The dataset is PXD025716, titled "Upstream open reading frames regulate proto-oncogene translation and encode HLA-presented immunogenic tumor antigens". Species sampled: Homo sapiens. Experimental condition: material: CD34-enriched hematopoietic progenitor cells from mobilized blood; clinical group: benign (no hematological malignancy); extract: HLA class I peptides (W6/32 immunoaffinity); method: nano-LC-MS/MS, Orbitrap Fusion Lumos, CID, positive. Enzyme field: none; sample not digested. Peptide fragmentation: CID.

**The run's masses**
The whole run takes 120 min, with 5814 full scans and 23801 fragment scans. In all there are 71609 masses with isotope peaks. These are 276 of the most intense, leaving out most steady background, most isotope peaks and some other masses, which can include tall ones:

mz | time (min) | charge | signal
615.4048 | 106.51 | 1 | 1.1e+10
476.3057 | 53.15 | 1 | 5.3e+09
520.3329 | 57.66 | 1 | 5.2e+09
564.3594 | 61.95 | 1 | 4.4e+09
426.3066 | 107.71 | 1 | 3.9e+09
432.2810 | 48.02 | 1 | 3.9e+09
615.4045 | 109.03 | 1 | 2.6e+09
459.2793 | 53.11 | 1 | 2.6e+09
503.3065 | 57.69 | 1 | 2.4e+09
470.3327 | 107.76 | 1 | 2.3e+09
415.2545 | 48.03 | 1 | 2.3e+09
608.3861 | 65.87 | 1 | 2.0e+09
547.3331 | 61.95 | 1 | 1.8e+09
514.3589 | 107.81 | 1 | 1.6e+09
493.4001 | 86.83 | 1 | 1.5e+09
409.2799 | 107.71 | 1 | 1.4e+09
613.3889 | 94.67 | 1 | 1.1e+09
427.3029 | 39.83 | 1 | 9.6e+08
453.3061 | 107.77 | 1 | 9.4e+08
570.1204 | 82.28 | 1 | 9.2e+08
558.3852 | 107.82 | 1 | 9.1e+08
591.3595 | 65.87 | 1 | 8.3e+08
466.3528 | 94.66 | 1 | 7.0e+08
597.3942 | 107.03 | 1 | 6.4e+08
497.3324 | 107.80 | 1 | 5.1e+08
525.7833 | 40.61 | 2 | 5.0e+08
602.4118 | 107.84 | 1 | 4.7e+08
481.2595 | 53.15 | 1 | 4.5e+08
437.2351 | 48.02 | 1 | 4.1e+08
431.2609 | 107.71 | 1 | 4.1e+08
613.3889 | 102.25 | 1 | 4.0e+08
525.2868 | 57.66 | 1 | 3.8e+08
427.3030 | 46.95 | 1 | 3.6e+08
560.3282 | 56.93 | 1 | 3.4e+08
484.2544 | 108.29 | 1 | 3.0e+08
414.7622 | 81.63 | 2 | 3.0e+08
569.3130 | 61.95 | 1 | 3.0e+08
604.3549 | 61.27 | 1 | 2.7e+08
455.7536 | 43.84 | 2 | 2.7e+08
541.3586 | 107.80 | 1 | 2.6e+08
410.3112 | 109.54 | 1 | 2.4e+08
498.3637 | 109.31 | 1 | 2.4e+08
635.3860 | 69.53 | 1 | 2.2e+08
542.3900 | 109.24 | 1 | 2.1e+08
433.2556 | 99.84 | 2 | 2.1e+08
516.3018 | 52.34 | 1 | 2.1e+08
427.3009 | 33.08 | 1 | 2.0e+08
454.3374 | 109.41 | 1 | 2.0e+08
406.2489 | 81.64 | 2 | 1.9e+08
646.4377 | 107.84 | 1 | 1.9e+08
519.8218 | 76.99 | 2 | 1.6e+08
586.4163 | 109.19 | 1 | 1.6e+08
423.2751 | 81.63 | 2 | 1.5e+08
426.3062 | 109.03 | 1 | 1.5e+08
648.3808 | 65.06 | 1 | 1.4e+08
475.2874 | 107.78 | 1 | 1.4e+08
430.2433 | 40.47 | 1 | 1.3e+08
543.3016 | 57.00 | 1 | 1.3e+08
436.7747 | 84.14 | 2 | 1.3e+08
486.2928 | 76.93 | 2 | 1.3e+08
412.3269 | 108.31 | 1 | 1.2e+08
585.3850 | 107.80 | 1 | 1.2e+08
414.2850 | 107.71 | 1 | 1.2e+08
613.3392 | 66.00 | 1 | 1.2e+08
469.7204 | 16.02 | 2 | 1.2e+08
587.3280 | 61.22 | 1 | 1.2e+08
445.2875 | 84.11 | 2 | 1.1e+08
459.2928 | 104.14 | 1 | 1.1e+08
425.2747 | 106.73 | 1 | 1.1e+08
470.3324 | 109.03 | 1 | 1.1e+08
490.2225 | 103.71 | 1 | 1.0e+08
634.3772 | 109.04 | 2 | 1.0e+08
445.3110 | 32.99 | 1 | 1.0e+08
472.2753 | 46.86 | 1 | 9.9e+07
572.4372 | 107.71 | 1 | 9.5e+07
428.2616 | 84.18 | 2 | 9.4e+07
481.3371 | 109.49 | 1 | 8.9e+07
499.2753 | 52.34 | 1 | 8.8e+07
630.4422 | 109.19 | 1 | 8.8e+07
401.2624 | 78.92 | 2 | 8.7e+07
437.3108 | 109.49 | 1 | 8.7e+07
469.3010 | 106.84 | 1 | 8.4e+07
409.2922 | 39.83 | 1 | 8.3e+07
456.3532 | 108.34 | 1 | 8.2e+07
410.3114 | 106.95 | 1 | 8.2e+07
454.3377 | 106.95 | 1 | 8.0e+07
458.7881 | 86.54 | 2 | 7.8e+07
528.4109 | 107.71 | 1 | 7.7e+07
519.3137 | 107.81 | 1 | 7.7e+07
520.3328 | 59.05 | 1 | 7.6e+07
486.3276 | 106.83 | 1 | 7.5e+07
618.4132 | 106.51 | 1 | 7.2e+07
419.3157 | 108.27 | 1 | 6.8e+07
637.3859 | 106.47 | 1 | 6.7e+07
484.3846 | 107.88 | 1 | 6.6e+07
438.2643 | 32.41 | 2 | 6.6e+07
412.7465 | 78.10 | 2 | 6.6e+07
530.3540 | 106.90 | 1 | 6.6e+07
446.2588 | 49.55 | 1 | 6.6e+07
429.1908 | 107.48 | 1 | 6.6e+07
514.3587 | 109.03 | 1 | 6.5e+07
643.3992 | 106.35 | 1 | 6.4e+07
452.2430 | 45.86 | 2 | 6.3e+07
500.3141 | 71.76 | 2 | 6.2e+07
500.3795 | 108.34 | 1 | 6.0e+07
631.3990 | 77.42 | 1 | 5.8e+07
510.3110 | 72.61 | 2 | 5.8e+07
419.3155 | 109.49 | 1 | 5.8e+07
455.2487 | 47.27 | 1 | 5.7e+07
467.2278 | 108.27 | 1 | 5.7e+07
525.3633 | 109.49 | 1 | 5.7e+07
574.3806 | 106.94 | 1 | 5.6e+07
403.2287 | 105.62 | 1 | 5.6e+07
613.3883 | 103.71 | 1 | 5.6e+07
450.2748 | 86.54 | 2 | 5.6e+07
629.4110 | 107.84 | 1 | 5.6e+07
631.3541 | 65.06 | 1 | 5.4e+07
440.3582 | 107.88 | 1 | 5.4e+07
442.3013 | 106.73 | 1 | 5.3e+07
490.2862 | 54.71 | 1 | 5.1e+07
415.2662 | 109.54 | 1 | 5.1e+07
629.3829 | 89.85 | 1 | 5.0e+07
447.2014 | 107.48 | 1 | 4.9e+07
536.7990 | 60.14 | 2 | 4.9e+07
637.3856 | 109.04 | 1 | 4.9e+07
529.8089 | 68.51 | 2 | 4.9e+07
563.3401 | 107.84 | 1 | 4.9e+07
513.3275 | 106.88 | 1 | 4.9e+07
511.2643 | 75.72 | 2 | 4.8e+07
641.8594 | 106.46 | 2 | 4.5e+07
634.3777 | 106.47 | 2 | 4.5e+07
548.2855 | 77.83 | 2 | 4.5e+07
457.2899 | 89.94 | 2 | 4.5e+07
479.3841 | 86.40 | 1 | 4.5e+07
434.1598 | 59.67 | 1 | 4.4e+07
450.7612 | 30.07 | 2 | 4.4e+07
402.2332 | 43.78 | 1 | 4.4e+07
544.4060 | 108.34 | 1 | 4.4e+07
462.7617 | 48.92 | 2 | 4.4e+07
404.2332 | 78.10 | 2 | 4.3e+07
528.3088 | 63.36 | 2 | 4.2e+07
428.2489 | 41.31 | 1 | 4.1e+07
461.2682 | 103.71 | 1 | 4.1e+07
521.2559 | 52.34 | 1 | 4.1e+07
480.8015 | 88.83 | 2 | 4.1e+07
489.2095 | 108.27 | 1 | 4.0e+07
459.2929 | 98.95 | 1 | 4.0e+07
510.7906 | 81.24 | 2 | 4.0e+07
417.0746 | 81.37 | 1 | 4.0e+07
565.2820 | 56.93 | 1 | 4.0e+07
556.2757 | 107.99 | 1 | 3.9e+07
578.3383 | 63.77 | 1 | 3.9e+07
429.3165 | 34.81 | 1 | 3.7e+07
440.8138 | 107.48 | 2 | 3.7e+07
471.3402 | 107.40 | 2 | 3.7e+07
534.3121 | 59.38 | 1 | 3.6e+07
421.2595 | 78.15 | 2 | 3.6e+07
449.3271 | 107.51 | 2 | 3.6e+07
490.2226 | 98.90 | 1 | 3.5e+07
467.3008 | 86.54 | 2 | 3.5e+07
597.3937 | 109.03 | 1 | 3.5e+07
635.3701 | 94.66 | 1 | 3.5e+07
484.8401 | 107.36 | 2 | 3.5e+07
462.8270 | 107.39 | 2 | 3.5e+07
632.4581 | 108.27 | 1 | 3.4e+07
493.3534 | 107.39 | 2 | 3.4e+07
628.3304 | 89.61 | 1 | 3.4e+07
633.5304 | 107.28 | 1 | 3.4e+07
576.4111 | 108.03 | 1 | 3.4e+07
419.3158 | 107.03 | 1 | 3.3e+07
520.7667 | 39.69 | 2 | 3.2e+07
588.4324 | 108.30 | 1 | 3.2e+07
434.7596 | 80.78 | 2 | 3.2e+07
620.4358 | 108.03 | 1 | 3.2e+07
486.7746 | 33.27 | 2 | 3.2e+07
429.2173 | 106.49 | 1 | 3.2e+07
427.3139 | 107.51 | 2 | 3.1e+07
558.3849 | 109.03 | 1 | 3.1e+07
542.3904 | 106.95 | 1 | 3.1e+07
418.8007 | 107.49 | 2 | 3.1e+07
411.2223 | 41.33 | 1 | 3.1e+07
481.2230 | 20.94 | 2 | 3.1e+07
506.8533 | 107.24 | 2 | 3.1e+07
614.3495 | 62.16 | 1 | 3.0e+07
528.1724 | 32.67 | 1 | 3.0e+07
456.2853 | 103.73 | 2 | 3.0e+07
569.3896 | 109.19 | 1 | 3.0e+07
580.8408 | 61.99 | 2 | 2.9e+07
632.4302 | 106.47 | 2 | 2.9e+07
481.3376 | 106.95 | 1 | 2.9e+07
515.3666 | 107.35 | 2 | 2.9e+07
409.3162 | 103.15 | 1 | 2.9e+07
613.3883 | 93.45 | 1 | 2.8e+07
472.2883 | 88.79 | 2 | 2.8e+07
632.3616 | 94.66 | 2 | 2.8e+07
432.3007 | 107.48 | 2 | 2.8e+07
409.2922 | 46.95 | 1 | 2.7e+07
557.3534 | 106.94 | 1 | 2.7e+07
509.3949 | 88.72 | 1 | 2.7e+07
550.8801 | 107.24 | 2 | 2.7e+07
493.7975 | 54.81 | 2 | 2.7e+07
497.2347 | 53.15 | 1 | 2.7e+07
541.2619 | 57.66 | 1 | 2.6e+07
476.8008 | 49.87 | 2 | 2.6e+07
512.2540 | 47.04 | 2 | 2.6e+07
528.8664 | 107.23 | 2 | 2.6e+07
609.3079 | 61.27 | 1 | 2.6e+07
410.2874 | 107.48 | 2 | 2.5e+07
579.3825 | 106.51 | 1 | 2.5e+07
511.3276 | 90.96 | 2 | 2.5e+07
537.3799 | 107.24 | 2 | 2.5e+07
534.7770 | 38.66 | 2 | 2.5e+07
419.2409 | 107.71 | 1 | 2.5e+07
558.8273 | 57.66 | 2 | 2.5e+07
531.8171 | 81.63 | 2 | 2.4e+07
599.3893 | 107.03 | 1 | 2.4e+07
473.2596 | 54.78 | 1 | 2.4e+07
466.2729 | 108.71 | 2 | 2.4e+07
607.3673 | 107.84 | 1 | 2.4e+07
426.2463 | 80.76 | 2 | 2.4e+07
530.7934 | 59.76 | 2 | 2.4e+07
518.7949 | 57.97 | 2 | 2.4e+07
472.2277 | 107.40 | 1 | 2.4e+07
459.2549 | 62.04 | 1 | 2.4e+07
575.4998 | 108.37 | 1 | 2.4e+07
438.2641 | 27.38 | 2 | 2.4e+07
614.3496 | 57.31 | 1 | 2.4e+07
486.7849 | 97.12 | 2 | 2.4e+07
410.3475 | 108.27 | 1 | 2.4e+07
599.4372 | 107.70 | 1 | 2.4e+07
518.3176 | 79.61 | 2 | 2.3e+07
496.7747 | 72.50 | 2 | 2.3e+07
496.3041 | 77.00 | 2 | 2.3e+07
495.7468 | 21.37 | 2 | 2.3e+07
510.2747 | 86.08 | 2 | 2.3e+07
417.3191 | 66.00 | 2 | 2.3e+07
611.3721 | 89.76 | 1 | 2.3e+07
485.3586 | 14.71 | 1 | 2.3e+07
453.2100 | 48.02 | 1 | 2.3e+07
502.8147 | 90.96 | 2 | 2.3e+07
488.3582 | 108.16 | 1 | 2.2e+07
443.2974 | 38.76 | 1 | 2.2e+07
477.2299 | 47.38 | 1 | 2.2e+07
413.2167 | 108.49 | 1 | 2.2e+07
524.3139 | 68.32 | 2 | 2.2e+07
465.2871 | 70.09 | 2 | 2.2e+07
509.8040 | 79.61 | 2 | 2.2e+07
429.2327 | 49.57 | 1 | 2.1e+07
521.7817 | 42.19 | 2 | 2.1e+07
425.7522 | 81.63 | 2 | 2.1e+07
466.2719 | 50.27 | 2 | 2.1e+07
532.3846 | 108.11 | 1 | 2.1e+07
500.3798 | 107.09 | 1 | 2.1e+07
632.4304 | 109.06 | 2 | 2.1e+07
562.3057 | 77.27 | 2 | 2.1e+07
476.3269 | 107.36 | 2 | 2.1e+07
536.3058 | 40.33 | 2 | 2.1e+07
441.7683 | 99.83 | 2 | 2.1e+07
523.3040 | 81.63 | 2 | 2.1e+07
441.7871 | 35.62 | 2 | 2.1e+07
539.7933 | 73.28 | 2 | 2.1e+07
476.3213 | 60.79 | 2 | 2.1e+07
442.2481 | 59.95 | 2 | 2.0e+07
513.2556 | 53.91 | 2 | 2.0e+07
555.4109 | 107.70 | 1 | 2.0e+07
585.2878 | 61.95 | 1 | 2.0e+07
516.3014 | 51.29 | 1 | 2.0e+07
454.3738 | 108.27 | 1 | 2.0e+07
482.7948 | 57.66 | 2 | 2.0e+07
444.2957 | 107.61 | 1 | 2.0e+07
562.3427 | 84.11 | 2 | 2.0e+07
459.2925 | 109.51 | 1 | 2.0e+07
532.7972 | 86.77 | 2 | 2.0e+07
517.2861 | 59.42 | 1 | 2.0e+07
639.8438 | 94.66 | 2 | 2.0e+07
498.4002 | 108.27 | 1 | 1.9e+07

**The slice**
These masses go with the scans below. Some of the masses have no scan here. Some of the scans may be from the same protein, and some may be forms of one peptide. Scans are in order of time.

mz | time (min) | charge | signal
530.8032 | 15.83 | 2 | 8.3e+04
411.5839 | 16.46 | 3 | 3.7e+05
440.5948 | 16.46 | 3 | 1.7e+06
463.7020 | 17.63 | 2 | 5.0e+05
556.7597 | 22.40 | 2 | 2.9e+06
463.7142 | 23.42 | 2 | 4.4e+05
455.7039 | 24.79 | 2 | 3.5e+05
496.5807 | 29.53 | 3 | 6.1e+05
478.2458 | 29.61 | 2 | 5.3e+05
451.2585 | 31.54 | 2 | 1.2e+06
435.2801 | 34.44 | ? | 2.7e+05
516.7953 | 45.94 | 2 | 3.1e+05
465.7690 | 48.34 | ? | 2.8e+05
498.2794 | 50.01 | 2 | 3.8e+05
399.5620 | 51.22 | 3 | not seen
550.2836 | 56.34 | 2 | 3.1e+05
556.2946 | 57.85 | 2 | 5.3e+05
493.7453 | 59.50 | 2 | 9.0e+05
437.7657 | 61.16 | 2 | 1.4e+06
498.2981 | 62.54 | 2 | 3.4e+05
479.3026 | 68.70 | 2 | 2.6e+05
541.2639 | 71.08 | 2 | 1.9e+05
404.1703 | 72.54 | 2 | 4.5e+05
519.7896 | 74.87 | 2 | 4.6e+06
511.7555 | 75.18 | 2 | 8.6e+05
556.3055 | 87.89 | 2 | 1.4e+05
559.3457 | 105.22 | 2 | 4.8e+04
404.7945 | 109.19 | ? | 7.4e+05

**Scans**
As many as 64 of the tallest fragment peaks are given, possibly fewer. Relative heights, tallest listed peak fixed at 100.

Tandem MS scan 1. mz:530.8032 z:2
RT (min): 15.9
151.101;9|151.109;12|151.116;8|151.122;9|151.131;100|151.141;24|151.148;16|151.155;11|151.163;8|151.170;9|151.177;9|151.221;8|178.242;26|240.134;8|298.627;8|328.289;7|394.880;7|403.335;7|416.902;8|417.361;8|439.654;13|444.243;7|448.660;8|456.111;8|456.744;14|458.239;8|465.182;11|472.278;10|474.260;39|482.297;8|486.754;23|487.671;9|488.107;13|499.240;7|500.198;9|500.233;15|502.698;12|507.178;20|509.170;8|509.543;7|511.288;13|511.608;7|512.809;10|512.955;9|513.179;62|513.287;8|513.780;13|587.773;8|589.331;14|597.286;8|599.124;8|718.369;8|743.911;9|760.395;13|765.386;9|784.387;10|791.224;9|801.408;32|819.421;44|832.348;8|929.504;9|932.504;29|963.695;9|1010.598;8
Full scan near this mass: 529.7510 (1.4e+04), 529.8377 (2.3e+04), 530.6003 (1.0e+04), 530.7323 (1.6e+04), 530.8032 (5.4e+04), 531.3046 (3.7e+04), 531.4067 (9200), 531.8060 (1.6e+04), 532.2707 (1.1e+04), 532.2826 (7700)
Fragment matches:
589.331 y5
718.369 y6 +E
819.421 y7 +T
932.504 y8 +L
472.278 b4
801.408 b7 +SNQ
929.504 b8 +K
458.239 y8-NH3^2
784.387 b7-NH3
456.744 b8-NH3^2
Candidate sequences:
  KLTESNQKL (high, 95%)
Protein: Serine/threonine-protein kinase N1 (PKN1, Q16512)

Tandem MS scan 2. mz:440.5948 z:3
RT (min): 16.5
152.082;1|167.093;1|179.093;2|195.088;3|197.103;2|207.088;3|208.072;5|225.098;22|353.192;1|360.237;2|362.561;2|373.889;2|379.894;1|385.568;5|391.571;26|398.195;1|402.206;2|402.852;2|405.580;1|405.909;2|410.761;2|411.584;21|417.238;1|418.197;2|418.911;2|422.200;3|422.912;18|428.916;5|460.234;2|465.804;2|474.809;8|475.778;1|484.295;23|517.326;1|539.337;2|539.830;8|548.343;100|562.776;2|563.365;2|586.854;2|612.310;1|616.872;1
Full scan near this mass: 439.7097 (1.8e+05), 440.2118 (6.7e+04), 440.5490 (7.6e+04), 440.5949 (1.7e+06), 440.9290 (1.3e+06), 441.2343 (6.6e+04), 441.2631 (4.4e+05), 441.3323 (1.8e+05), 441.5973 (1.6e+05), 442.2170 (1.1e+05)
Fragment matches:
563.365 y4
360.237 y5^2 +R
484.295 y7^2 +TF
548.343 y8^2 +K
616.872 y9^2 +H
411.584 y9^3
225.098 b2 +SH
353.192 b3 +K
475.778 y7-NH3^2
539.337 y8-H2O^2
539.830 y8-NH3^2
207.088 b2-H2O
197.103 a2
Candidate sequences:
  SHKTFRIKRF (very high, 99%)
Protein: Large ribosomal subunit protein eL39 (RPL39, P62891)

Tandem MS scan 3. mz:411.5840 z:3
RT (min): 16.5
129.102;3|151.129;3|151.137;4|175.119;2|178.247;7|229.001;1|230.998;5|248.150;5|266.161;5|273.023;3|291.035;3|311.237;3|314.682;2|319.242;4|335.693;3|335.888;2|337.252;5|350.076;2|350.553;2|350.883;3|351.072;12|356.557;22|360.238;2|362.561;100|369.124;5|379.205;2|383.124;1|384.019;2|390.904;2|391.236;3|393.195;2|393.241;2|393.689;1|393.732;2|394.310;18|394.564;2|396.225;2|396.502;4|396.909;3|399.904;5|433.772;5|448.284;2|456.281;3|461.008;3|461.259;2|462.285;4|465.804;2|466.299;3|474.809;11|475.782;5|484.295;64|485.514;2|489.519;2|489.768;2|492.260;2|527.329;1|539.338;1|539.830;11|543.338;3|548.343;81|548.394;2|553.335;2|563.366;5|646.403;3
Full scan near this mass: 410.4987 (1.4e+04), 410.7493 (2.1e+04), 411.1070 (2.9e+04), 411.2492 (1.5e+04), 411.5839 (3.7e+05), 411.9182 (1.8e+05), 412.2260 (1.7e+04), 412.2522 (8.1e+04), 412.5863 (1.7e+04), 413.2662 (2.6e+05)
Relative to scan 2, the neutral mass is about 87.03 Da lighter. Shared peaks include that scan's y4, y5^2, y7^2 and y8^2. Shifted by that mass: scan 2's b3 to 266.161 (b2 here).
Fragment matches:
563.366 y4
360.238 y5^2 +R
433.772 y6^2 +F
484.295 y7^2 +T
548.343 y8^2 +K
266.161 b2 +HK
335.693 b5^2 +TFR
456.281 b7^2 +IK
475.782 y7-NH3^2
539.338 y8-H2O^2
539.830 y8-NH3^2
248.150 b2-H2O
Candidate sequences:
  HKTFRIKRF (very high, 99%)
Protein: Large ribosomal subunit protein eL39 (RPL39, P62891)

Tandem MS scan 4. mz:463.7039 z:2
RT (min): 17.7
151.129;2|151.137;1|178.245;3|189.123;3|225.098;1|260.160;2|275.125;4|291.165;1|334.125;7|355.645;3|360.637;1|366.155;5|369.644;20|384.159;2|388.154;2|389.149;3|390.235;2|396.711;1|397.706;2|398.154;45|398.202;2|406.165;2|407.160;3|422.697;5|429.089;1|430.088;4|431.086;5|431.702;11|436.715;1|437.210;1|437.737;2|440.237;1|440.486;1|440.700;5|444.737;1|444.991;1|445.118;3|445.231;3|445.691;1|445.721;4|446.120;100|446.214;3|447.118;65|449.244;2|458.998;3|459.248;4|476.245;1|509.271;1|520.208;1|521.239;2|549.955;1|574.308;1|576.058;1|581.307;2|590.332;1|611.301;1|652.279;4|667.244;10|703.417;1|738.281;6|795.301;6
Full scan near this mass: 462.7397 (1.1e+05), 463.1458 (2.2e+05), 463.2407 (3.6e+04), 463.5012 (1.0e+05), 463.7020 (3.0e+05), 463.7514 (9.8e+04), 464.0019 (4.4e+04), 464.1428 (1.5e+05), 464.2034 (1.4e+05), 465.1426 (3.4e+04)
Fragment matches:
189.123 y2 +GL
260.160 y3 +A
521.239 y6 +GGM(ox)
652.279 y7 +M
275.125 b2 +HH
406.165 b3 +M
520.208 b5 +GG
667.244 b6 +M(ox)
334.125 b6^2
738.281 b7 +A
369.644 b7^2
795.301 b8 +G
398.154 b8^2
388.154 b3-H2O
360.637 b7-H2O^2
389.149 b8-H2O^2
431.702 precursor-CH4SO^2
Candidate sequences:
  HHMGGM(ox)AGL (very high, 99%)
Protein: Signal recognition particle subunit SRP54 (SRP54, P61011)

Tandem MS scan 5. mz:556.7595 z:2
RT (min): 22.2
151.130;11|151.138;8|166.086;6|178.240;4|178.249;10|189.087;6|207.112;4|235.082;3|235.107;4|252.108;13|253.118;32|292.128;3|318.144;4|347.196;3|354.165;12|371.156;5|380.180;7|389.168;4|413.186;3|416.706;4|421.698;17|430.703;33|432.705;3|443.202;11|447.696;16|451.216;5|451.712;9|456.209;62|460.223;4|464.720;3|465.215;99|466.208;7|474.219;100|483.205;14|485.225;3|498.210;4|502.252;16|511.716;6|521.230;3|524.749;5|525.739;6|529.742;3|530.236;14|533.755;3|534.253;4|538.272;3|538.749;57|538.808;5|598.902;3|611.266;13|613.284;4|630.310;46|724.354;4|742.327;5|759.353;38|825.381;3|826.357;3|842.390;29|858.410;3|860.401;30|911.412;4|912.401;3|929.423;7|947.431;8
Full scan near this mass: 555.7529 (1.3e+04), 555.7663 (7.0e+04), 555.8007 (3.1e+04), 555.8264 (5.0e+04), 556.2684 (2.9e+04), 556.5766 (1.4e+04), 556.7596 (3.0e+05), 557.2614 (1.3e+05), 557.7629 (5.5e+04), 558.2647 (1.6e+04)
Fragment matches:
166.086 y1 +F
253.118 y2 +S
354.165 y3 +T
483.205 y4 +E
611.266 y5 +Q
724.354 y6 +L
252.108 b2 +NH
389.168 b3 +H
502.252 b4 +L
630.310 b5 +Q
759.353 b6 +E
380.180 b6^2
860.401 b7 +T
430.703 b7^2
947.431 b8 +S
474.219 b8^2
235.107 y2-H2O
235.082 b2-NH3
371.156 b3-H2O
485.225 b4-NH3
613.284 b5-NH3
742.327 b6-NH3
842.390 b7-H2O
421.698 b7-H2O^2
929.423 b8-H2O
465.215 b8-H2O^2
189.087 internal TS
Candidate sequences:
  NHHLQETSF (very high, 99%)
Protein: Translationally-controlled tumor protein (TPT1, P13693) (or a close relative)

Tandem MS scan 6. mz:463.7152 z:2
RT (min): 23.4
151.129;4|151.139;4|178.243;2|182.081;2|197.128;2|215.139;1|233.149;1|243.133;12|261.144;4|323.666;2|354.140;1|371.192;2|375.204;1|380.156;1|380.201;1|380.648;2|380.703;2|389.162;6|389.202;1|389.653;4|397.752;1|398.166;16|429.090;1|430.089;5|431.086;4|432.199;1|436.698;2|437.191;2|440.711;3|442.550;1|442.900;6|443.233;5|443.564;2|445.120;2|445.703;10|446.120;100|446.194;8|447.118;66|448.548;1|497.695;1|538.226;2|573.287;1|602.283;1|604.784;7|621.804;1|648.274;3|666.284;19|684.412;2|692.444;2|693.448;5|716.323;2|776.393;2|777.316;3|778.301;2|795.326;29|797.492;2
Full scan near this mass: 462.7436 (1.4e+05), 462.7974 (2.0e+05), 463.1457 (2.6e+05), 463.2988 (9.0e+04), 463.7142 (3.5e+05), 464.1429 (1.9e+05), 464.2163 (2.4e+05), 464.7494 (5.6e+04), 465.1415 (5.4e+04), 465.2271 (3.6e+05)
Fragment matches:
261.144 y2 +EL
389.202 y3 +Q
573.287 y5 +PS
354.140 b3 +DHT
538.226 b5 +PS
666.284 b6 +Q
795.326 b7 +E
398.166 b7^2
243.133 y2-H2O
371.192 y3-H2O
648.274 b6-H2O
777.316 b7-H2O
778.301 b7-NH3
389.162 b7-H2O^2
389.653 b7-NH3^2
Candidate sequences:
  DHTPSQEL (very high, 99%)
Protein: N(6)-adenosine-methyltransferase catalytic subunit METTL3 (METTL3, Q86U44)

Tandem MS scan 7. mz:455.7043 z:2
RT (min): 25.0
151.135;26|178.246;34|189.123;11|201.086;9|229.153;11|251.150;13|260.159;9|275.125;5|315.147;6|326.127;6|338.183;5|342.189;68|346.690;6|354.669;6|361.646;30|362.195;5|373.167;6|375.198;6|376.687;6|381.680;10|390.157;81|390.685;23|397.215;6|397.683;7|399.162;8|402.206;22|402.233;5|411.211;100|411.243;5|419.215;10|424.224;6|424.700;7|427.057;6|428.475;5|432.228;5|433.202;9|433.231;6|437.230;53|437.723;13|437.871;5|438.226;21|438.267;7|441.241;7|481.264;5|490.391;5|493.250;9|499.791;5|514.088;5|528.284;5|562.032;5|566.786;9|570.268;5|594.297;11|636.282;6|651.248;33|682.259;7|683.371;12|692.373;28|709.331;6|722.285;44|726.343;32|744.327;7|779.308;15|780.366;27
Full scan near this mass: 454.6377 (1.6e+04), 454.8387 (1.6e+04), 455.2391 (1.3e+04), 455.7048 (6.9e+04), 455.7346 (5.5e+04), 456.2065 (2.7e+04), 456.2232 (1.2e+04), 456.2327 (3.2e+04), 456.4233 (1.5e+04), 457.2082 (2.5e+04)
Relative to scan 4, this peptide measures about 16.00 Da lighter. Shared peaks include scan 4's b2, y2 and y3. Moved by the same mass, divided by the ion's charge: that scan's b6 to 651.248, b6^2 to 326.127, b7 to 722.285, b7^2 to 361.646, b8 to 779.308.
Fragment matches:
189.123 y2 +GL
260.159 y3 +A
636.282 y7
275.125 b2 +HH
651.248 b6
326.127 b6^2
722.285 b7 +A
361.646 b7^2
779.308 b8 +G
390.157 b8^2
Candidate sequences:
  HHMGGMAGL (very high, 99%)
Protein: Signal recognition particle subunit SRP54 (SRP54, P61011)

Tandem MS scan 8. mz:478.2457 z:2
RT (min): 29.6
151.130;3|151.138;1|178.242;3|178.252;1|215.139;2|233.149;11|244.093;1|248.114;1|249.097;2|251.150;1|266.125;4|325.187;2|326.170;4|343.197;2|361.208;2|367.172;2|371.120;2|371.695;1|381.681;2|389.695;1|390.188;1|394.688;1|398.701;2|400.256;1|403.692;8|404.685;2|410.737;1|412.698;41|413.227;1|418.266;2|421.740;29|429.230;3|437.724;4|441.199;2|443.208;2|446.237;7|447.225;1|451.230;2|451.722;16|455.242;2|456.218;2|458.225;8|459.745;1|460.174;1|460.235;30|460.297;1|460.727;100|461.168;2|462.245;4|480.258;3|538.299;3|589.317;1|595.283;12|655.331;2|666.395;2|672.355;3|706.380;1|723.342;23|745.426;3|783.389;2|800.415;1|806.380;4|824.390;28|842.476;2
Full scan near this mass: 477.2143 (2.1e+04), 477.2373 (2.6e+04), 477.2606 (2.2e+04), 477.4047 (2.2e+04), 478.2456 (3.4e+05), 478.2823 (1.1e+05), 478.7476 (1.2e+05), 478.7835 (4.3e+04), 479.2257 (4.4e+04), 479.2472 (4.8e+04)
Fragment matches:
233.149 y2 +TL
361.208 y3 +Q
589.317 y5 +LD
266.125 b2 +HQ
367.172 b3 +T
480.258 b4 +L
595.283 b5 +D
723.342 b6 +Q
824.390 b7 +T
412.698 b7^2
215.139 y2-H2O
343.197 y3-H2O
458.225 y4-H2O
672.355 y6-H2O
800.415 y7-H2O
248.114 b2-H2O
249.097 b2-NH3
462.245 b4-H2O
806.380 b7-H2O
403.692 b7-H2O^2
Candidate sequences:
  HQTLDQTL (very high, 99%)
Protein: Tropomyosin alpha-4 chain (TPM4, P67936)

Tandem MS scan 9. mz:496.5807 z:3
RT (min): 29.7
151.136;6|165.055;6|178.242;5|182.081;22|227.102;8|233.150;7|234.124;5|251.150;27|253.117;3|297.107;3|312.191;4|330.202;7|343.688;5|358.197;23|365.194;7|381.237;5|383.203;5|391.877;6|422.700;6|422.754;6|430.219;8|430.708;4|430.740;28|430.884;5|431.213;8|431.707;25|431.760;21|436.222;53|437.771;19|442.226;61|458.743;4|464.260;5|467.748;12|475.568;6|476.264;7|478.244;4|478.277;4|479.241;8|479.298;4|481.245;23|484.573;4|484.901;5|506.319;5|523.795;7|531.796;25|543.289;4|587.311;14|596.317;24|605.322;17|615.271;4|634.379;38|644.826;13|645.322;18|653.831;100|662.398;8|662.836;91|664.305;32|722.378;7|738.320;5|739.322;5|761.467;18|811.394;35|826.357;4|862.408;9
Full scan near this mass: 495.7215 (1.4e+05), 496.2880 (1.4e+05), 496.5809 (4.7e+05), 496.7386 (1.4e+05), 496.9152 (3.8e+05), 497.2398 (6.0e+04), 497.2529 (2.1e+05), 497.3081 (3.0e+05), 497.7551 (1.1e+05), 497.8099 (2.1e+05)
Fragment matches:
182.081 y1 +Y
297.107 y2 +D
343.688 b5^2
467.748 b7^2 +FT
531.796 b8^2 +K
596.317 b9^2 +E
653.831 b10^2 +D
458.743 b7-H2O^2
587.311 b9-H2O^2
644.826 b10-H2O^2
645.322 b10-NH3^2
Candidate sequences:
  FPRREFTKEDY (very high, 99%)
Protein: UBX domain-containing protein 4 (UBXN4, Q92575)

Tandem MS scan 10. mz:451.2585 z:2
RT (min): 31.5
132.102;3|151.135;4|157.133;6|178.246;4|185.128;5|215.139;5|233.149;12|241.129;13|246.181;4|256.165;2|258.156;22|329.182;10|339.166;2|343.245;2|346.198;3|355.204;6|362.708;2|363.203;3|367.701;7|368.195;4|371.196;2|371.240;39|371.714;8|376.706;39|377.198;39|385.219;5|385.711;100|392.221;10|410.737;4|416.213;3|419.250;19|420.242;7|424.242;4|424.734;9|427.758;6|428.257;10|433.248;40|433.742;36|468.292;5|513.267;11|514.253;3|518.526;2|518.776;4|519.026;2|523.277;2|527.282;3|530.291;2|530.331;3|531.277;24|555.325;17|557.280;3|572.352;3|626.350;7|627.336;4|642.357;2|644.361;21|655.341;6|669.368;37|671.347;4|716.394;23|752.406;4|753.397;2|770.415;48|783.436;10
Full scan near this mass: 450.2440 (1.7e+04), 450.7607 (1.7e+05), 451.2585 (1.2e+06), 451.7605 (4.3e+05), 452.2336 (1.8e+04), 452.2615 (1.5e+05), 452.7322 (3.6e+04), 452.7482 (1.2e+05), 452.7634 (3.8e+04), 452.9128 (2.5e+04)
Fragment matches:
132.102 y1 +L
233.149 y2 +T
531.277 y5 +PSN
644.361 y6 +L
258.156 b2 +TR
371.240 b3 +L
468.292 b4 +P
555.325 b5 +S
669.368 b6 +N
770.415 b7 +T
385.711 b7^2
215.139 y2-H2O
329.182 y3-H2O
416.213 y4-H2O
513.267 y5-H2O
514.253 y5-NH3
626.350 y6-H2O
627.336 y6-NH3
783.436 y7-NH3
392.221 y7-NH3^2
241.129 b2-NH3
752.406 b7-H2O
376.706 b7-H2O^2
377.198 b7-NH3^2
343.245 a3
Candidate sequences:
  TRLPSNTL (very high, 99%)
Protein: DNA-dependent protein kinase catalytic subunit (PRKDC, P78527)

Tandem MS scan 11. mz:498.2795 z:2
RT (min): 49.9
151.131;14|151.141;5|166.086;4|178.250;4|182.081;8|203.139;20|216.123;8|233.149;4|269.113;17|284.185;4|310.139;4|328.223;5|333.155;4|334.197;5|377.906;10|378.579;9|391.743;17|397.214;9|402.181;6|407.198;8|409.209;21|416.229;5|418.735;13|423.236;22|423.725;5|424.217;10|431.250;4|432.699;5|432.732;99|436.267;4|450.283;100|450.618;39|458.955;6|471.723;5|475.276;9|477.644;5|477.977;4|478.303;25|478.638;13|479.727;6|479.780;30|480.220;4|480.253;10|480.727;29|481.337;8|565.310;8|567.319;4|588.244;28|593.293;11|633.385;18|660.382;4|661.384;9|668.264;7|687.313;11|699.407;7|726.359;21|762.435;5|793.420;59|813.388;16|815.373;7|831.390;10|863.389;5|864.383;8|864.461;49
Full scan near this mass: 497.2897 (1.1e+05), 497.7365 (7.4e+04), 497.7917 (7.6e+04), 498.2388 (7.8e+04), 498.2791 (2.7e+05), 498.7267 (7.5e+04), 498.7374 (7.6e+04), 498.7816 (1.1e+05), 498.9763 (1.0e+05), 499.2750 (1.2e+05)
Fragment matches:
203.139 y2 +AL
431.250 y4 +DI
565.310 b5
793.420 b7 +DI
397.214 b7^2
864.461 b8 +A
432.732 b8^2
423.725 b8-H2O^2
424.217 b8-NH3^2
Candidate sequences:
  SHVIQDIAL (low, 55%)
Protein: DENN domain-containing protein 10 (DENND10, Q8TCE6), if the peptide is right
Looks chimeric with: DAMQAAVQY (2+, m/z 498.73): y1 182.081, y2 310.139, y3 409.209, b6 588.244, b7 687.313, b8 815.373

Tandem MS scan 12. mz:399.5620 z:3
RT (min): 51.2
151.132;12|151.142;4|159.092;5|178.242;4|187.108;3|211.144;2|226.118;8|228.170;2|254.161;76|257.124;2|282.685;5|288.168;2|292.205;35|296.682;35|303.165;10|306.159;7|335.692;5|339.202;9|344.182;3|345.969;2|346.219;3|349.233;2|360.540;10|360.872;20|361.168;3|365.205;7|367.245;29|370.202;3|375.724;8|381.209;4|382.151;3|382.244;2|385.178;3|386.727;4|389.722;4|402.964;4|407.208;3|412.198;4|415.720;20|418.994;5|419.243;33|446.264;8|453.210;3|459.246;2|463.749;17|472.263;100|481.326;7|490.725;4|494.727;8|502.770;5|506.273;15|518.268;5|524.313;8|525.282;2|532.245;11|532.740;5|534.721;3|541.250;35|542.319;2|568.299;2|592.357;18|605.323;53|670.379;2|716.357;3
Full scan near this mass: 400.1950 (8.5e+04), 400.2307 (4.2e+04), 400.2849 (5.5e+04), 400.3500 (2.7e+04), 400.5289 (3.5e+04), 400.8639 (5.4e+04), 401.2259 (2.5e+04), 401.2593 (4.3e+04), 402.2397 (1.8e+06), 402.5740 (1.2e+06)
Fragment matches:
306.159 y2 +RM
419.243 y3 +I
605.323 y4 +W
303.165 y4^2
415.720 y6^2 +PQ
472.263 y7^2 +I
254.161 b2 +RP
367.245 b3 +I
592.357 b5 +PQ
296.682 b5^2
389.722 b6^2 +W
446.264 b7^2 +I
524.313 b8^2 +R
716.357 y5-NH3
407.208 y6-NH3^2
463.749 y7-NH3^2
349.233 b3-H2O
288.168 b5-NH3^2
381.209 b6-NH3^2
211.144 internal PI
226.118 internal PQ
339.202 internal IPQ
412.198 internal PQW
525.282 internal IPQW
159.092 imm(W)
Candidate sequences:
  RPIPQWIRM (very high, 99%)
Protein: Large ribosomal subunit protein eL39 (RPL39, P62891) (or a close relative)

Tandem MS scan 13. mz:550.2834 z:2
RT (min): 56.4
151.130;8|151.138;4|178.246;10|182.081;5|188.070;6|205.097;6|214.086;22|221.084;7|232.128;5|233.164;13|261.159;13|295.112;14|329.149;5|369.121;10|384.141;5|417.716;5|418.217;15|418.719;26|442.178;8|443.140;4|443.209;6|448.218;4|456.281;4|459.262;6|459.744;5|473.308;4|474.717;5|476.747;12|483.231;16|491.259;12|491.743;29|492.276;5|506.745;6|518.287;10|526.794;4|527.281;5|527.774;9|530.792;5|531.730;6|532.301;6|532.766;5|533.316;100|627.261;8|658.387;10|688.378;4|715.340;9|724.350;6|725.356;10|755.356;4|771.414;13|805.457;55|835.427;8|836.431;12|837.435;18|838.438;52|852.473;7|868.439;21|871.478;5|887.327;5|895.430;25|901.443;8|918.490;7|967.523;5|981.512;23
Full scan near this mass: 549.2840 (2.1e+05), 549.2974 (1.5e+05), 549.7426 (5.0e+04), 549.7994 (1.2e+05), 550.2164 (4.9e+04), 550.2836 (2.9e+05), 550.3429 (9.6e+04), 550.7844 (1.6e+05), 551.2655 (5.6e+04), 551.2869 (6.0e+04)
Fragment matches:
232.128 y2 +NV
473.308 y4 +KL
658.387 y6 +GQ
805.457 y7 +F
476.747 y8^2 +M(ox)
295.112 b2 +FM(ox)
442.178 b3 +F
627.261 b5 +GQ
755.356 b6 +K
868.439 b7 +L
491.743 b8^2 +N
456.281 y4-NH3
918.490 b8-CH4SO
483.231 b8-NH3^2
518.287 precursor-CH4SO^2
Candidate sequences:
  FM(ox)FGQKLNV (very high, 99%)
Protein: Heterogeneous nuclear ribonucleoprotein L (HNRNPL, P14866)

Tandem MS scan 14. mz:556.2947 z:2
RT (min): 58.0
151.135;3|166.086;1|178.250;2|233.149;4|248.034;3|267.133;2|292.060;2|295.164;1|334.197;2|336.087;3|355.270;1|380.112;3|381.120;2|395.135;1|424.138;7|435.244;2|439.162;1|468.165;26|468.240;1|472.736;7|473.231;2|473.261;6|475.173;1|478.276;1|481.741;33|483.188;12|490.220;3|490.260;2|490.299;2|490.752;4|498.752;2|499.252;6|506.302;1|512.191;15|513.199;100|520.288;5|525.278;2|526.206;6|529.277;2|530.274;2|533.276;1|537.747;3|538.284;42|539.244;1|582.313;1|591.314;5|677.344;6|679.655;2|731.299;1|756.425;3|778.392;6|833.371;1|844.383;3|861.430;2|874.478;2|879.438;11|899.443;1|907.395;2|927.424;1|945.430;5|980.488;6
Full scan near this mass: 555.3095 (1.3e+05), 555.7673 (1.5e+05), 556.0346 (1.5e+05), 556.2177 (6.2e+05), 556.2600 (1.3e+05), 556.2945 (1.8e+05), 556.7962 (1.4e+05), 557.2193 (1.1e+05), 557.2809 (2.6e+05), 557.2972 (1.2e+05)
Fragment matches:
233.149 y2 +TL
334.197 y3 +T
435.244 y4 +T
582.313 y5 +F
530.274 b4
677.344 b5 +F
778.392 b6 +T
879.438 b7 +T
980.488 b8 +T
490.752 b8^2
861.430 b7-H2O
481.741 b8-H2O^2
Candidate sequences:
  RIMEFTTTL (very high, 99%)
Protein: DNA-dependent protein kinase catalytic subunit (PRKDC, P78527)

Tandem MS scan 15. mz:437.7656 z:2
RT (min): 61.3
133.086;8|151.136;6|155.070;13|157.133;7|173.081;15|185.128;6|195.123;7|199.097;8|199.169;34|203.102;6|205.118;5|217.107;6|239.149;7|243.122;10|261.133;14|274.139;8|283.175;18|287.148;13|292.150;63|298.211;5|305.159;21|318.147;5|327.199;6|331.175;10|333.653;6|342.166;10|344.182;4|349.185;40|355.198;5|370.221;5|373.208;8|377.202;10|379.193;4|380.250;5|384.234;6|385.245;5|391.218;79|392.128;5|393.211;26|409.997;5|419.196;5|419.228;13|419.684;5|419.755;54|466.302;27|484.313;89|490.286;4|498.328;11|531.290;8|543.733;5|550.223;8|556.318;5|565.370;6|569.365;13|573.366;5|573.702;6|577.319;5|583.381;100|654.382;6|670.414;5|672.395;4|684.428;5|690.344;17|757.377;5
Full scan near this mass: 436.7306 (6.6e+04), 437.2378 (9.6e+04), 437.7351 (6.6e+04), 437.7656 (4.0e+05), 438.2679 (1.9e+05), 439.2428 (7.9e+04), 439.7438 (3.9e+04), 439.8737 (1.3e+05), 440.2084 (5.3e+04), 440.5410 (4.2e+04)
Fragment matches:
205.118 y2 +SV
377.202 y4 +AT
490.286 y5 +L
577.319 y6 +S
298.211 b3 +ILA
385.245 b4 +S
498.328 b5 +L
569.365 b6 +A
670.414 b7 +T
Candidate sequences:
  ILASLATSV (high, 90%)
Protein: Gamma-tubulin complex component 2 (TUBGCP2, Q9BSJ2)

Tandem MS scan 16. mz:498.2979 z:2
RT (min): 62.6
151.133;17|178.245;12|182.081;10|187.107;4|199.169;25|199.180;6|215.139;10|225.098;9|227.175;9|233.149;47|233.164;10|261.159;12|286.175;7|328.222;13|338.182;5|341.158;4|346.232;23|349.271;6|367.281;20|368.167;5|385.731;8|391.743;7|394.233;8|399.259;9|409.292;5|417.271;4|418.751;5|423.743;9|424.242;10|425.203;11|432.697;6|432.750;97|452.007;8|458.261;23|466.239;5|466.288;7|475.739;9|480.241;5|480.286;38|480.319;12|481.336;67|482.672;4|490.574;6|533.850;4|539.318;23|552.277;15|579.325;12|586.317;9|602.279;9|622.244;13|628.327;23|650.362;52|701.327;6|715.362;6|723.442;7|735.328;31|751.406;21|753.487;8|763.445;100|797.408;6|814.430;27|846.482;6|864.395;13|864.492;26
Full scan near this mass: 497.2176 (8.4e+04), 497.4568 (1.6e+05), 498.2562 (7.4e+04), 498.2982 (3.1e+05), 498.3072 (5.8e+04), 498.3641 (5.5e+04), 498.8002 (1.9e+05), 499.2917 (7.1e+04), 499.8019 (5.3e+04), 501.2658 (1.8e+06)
Fragment matches:
233.149 y2 +TL
346.232 y3 +L
417.271 y4 +A
225.098 b2 +SH
338.182 b3 +I
466.239 b4 +Q
579.325 b5 +L
650.362 b6 +A
763.445 b7 +L
864.492 b8 +T
432.750 b8^2
215.139 y2-H2O
328.222 y3-H2O
399.259 y4-H2O
753.487 y7-H2O
846.482 b8-H2O
423.743 b8-H2O^2
286.175 internal ALT
424.242 b8-H2O^2 M+1
Candidate sequences:
  SHIQLALTL (very high, 99%)
Protein: Proline-serine-threonine phosphatase-interacting protein 1 (PSTPIP1, O43586)

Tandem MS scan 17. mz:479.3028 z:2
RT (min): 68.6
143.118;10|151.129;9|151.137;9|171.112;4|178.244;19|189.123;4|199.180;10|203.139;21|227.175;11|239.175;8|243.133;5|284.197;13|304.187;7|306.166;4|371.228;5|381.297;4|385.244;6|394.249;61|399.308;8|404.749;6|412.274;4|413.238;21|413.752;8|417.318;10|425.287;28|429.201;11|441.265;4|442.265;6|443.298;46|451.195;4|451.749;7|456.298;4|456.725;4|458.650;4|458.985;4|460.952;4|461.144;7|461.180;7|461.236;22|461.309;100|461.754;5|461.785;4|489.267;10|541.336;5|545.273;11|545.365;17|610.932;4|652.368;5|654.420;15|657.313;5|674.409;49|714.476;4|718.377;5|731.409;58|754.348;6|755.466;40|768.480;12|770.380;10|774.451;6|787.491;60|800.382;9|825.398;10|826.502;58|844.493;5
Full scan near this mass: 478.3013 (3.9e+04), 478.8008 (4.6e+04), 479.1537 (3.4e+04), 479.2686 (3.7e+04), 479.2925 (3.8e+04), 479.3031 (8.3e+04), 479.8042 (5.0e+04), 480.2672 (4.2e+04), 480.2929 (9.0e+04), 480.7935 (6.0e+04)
Fragment matches:
203.139 y2 +AI
304.187 y3 +T
545.365 y5 +KL
674.409 y6 +E
787.491 y7 +L
394.249 y7^2
171.112 b2 +GL
284.197 b3 +L
413.238 b4 +E
541.336 b5 +K
654.420 b6 +L
755.466 b7 +T
826.502 b8 +A
413.752 b8^2
385.244 y7-H2O^2
404.749 b8-H2O^2
143.118 a2
199.180 internal LL-CO
227.175 internal LL
243.133 internal LE
371.228 internal LEK
Candidate sequences:
  GLLEKLTAI (very high, 99%)
Protein: Transcription initiation factor TFIID subunit 4B (TAF4B, Q92750)

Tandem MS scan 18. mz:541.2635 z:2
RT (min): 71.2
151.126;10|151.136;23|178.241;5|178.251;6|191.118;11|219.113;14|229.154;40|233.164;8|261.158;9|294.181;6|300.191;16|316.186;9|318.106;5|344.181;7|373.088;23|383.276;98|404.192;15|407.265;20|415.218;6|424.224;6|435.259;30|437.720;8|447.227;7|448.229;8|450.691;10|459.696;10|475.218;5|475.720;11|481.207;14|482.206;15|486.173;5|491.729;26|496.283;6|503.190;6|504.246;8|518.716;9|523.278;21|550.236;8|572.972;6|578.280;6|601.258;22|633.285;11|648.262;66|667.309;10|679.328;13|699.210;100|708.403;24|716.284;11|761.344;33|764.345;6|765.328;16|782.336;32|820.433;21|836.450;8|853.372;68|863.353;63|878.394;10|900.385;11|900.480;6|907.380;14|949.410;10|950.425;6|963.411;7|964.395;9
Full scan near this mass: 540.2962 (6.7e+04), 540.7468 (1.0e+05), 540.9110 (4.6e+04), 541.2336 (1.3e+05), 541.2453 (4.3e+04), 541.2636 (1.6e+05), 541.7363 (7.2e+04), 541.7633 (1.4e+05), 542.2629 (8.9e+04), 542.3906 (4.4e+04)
Fragment matches:
229.154 y2 +PL
300.191 y3 +A
415.218 y4 +D
578.280 y5 +Y
261.158 b2 +FL
504.246 b4 +DQ
667.309 b5 +Y
782.336 b6 +D
853.372 b7 +A
950.425 b8 +P
233.164 a2
Candidate sequences:
  FLDQYDAPL (very high, 99%)
Protein: Suppressor of cytokine signaling 3 (SOCS3, O14543)

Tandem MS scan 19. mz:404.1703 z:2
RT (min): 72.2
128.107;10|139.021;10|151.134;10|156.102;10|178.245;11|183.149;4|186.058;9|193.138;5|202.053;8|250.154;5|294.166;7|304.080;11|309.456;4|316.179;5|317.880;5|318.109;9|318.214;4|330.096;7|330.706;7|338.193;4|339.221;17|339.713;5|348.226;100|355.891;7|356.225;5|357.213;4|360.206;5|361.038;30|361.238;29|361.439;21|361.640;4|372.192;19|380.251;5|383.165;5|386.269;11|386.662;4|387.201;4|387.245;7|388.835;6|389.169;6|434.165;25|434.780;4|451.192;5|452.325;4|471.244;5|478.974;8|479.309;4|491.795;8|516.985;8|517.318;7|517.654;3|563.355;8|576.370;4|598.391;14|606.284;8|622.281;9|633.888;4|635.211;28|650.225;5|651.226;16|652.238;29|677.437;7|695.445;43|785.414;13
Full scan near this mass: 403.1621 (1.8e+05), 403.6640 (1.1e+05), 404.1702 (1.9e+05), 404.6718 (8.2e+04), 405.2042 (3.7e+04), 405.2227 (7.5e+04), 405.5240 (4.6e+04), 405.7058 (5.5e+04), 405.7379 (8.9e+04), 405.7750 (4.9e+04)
Fragment matches: none
Candidate sequences: no reliable match

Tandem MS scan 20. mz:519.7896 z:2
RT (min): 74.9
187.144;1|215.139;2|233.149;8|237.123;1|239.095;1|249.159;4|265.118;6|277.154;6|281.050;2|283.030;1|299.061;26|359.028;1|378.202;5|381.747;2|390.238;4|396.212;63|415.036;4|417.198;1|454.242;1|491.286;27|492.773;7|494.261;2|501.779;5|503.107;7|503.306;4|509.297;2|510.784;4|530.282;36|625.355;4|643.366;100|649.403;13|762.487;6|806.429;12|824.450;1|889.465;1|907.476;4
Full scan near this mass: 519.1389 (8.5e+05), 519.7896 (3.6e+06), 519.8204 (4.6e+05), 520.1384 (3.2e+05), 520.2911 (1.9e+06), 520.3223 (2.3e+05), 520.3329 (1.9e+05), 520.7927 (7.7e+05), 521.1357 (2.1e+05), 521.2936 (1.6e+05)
Fragment matches:
233.149 y2 +TI
396.212 y3 +Y
509.297 y4 +L
215.139 b2 +IT
530.282 b5 +TDV
643.366 b6 +L
806.429 b7 +Y
907.476 b8 +T
378.202 y3-H2O
491.286 y4-H2O
625.355 b6-H2O
889.465 b8-H2O
187.144 a2
510.784 precursor-H2O^2
237.123 internal YT-CO
249.159 internal LY-CO
265.118 internal YT
277.154 internal LY
417.198 internal TTDV
Candidate sequences:
  ITTDVLYTI (very high, 99%)
Protein: Heterogeneous nuclear ribonucleoprotein L (HNRNPL, P14866)

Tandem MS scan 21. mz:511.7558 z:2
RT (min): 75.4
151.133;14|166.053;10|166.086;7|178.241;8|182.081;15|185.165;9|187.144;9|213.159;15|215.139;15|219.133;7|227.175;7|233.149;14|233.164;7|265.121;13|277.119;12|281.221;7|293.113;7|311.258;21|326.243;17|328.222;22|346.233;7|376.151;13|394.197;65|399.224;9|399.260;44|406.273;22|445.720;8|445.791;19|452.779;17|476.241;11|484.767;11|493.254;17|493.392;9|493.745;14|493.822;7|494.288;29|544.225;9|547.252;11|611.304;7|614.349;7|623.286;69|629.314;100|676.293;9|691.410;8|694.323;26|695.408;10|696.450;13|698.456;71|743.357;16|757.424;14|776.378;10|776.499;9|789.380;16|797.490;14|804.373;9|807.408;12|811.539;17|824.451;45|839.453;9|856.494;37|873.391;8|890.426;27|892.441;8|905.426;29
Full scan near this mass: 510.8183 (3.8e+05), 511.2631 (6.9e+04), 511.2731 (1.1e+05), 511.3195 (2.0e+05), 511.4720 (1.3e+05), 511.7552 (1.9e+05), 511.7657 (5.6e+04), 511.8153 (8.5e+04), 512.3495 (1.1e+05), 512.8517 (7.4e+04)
Fragment matches:
394.197 y3 +FEV
227.175 b2 +LL
399.224 b4 +DG
629.314 b6 +ET
776.378 b7 +F
905.426 b8 +E
611.304 b6-H2O
Candidate sequences:
  LLDGETFEV (high, 90%)
Protein: Methanethiol oxidase (SELENBP1, Q13228)
Looks chimeric with: FLDGNELTL (2+, m/z 511.26): y2 233.149, y3 346.233, b5 547.252, b6 676.293, b7 789.380, b8 890.426

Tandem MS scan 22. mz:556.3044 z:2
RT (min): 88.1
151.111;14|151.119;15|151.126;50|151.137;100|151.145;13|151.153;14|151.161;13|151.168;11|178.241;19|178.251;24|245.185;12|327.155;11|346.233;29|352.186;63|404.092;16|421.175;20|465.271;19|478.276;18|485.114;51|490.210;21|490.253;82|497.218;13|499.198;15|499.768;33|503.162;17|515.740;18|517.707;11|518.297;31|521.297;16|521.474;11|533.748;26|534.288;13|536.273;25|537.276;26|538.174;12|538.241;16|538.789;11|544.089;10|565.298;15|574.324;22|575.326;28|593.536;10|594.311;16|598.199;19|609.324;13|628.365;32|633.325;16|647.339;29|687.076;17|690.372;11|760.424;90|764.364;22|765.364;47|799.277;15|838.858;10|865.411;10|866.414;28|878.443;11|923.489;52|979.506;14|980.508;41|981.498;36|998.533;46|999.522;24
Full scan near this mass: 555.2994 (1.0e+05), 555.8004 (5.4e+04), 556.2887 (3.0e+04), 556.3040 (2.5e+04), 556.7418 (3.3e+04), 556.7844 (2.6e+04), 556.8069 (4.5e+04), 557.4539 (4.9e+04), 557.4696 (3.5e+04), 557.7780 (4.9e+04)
Fragment matches:
352.186 y3 +YGI
465.271 y4 +I
594.311 y5 +E
518.297 b4
647.339 b5 +E
760.424 b6 +I
923.489 b7 +Y
980.508 b8 +G
Candidate sequences:
  YLLQEIYGI (very high, 99%)
Protein: E3 ubiquitin-protein ligase MGRN1 (MGRN1, O60291) (or a close relative)

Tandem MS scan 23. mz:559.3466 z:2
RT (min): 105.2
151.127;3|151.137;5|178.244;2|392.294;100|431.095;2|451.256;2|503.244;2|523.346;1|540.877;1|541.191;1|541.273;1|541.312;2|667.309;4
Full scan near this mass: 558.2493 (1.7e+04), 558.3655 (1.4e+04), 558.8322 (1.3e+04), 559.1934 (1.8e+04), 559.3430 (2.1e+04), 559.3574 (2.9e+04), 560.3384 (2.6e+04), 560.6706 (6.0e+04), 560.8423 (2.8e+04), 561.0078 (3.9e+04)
Fragment matches: none
Candidate sequences: none found

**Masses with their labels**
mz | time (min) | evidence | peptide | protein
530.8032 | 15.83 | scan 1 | KLTESNQKL | PKN1
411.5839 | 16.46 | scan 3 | HKTFRIKRF | RPL39
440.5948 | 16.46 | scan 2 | SHKTFRIKRF | RPL39
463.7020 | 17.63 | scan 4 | HHMGGM(ox)AGL | SRP54
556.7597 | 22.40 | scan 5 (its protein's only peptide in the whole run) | NHHLQETSF | TPT1 (or a close relative) (rests on one peptide)
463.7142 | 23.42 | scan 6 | DHTPSQEL | METTL3
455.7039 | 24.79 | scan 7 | HHMGGMAGL | SRP54
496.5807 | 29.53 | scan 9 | FPRREFTKEDY | UBXN4
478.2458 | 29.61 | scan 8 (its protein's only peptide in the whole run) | HQTLDQTL | TPM4 (rests on one peptide)
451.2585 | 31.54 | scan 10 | TRLPSNTL | PRKDC
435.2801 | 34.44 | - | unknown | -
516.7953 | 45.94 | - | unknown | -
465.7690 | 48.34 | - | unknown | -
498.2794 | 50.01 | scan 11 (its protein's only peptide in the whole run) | SHVIQDIAL (uncertain) | DENND10, if the peptide is right (rests on one peptide)
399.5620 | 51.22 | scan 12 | RPIPQWIRM | RPL39 (or a close relative)
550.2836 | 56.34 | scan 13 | FM(ox)FGQKLNV | HNRNPL
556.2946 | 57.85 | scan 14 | RIMEFTTTL | PRKDC
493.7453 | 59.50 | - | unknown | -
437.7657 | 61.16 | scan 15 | ILASLATSV | TUBGCP2
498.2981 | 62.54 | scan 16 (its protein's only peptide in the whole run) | SHIQLALTL | PSTPIP1 (rests on one peptide)
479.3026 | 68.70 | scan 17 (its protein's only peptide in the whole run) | GLLEKLTAI | TAF4B (rests on one peptide)
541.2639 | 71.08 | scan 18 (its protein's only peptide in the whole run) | FLDQYDAPL | SOCS3 (rests on one peptide)
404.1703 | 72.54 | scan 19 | unknown | -
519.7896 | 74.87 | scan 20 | ITTDVLYTI | HNRNPL
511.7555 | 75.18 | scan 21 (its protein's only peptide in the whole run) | LLDGETFEV | SELENBP1 (rests on one peptide)
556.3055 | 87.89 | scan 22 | YLLQEIYGI | MGRN1 (or a close relative)
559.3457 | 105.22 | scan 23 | unknown | -
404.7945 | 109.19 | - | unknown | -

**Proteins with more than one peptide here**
- Scans 2, 3 and 12: 3 peptides of Large ribosomal subunit protein eL39 (RPL39, P62891). These scans cover residues 3-12 and 21-29 of its 51 residues. 1 of the peptides could also come from a close relative.
- Scans 10 and 14: 2 peptides of DNA-dependent protein kinase catalytic subunit (PRKDC, P78527). These scans cover residues 1340-1348 and 2529-2536 of its 4128 residues.
- Scans 13 and 20: 2 peptides of Heterogeneous nuclear ribonucleoprotein L (HNRNPL, P14866). These scans cover residues 206-214 and 443-451 of its 589 residues.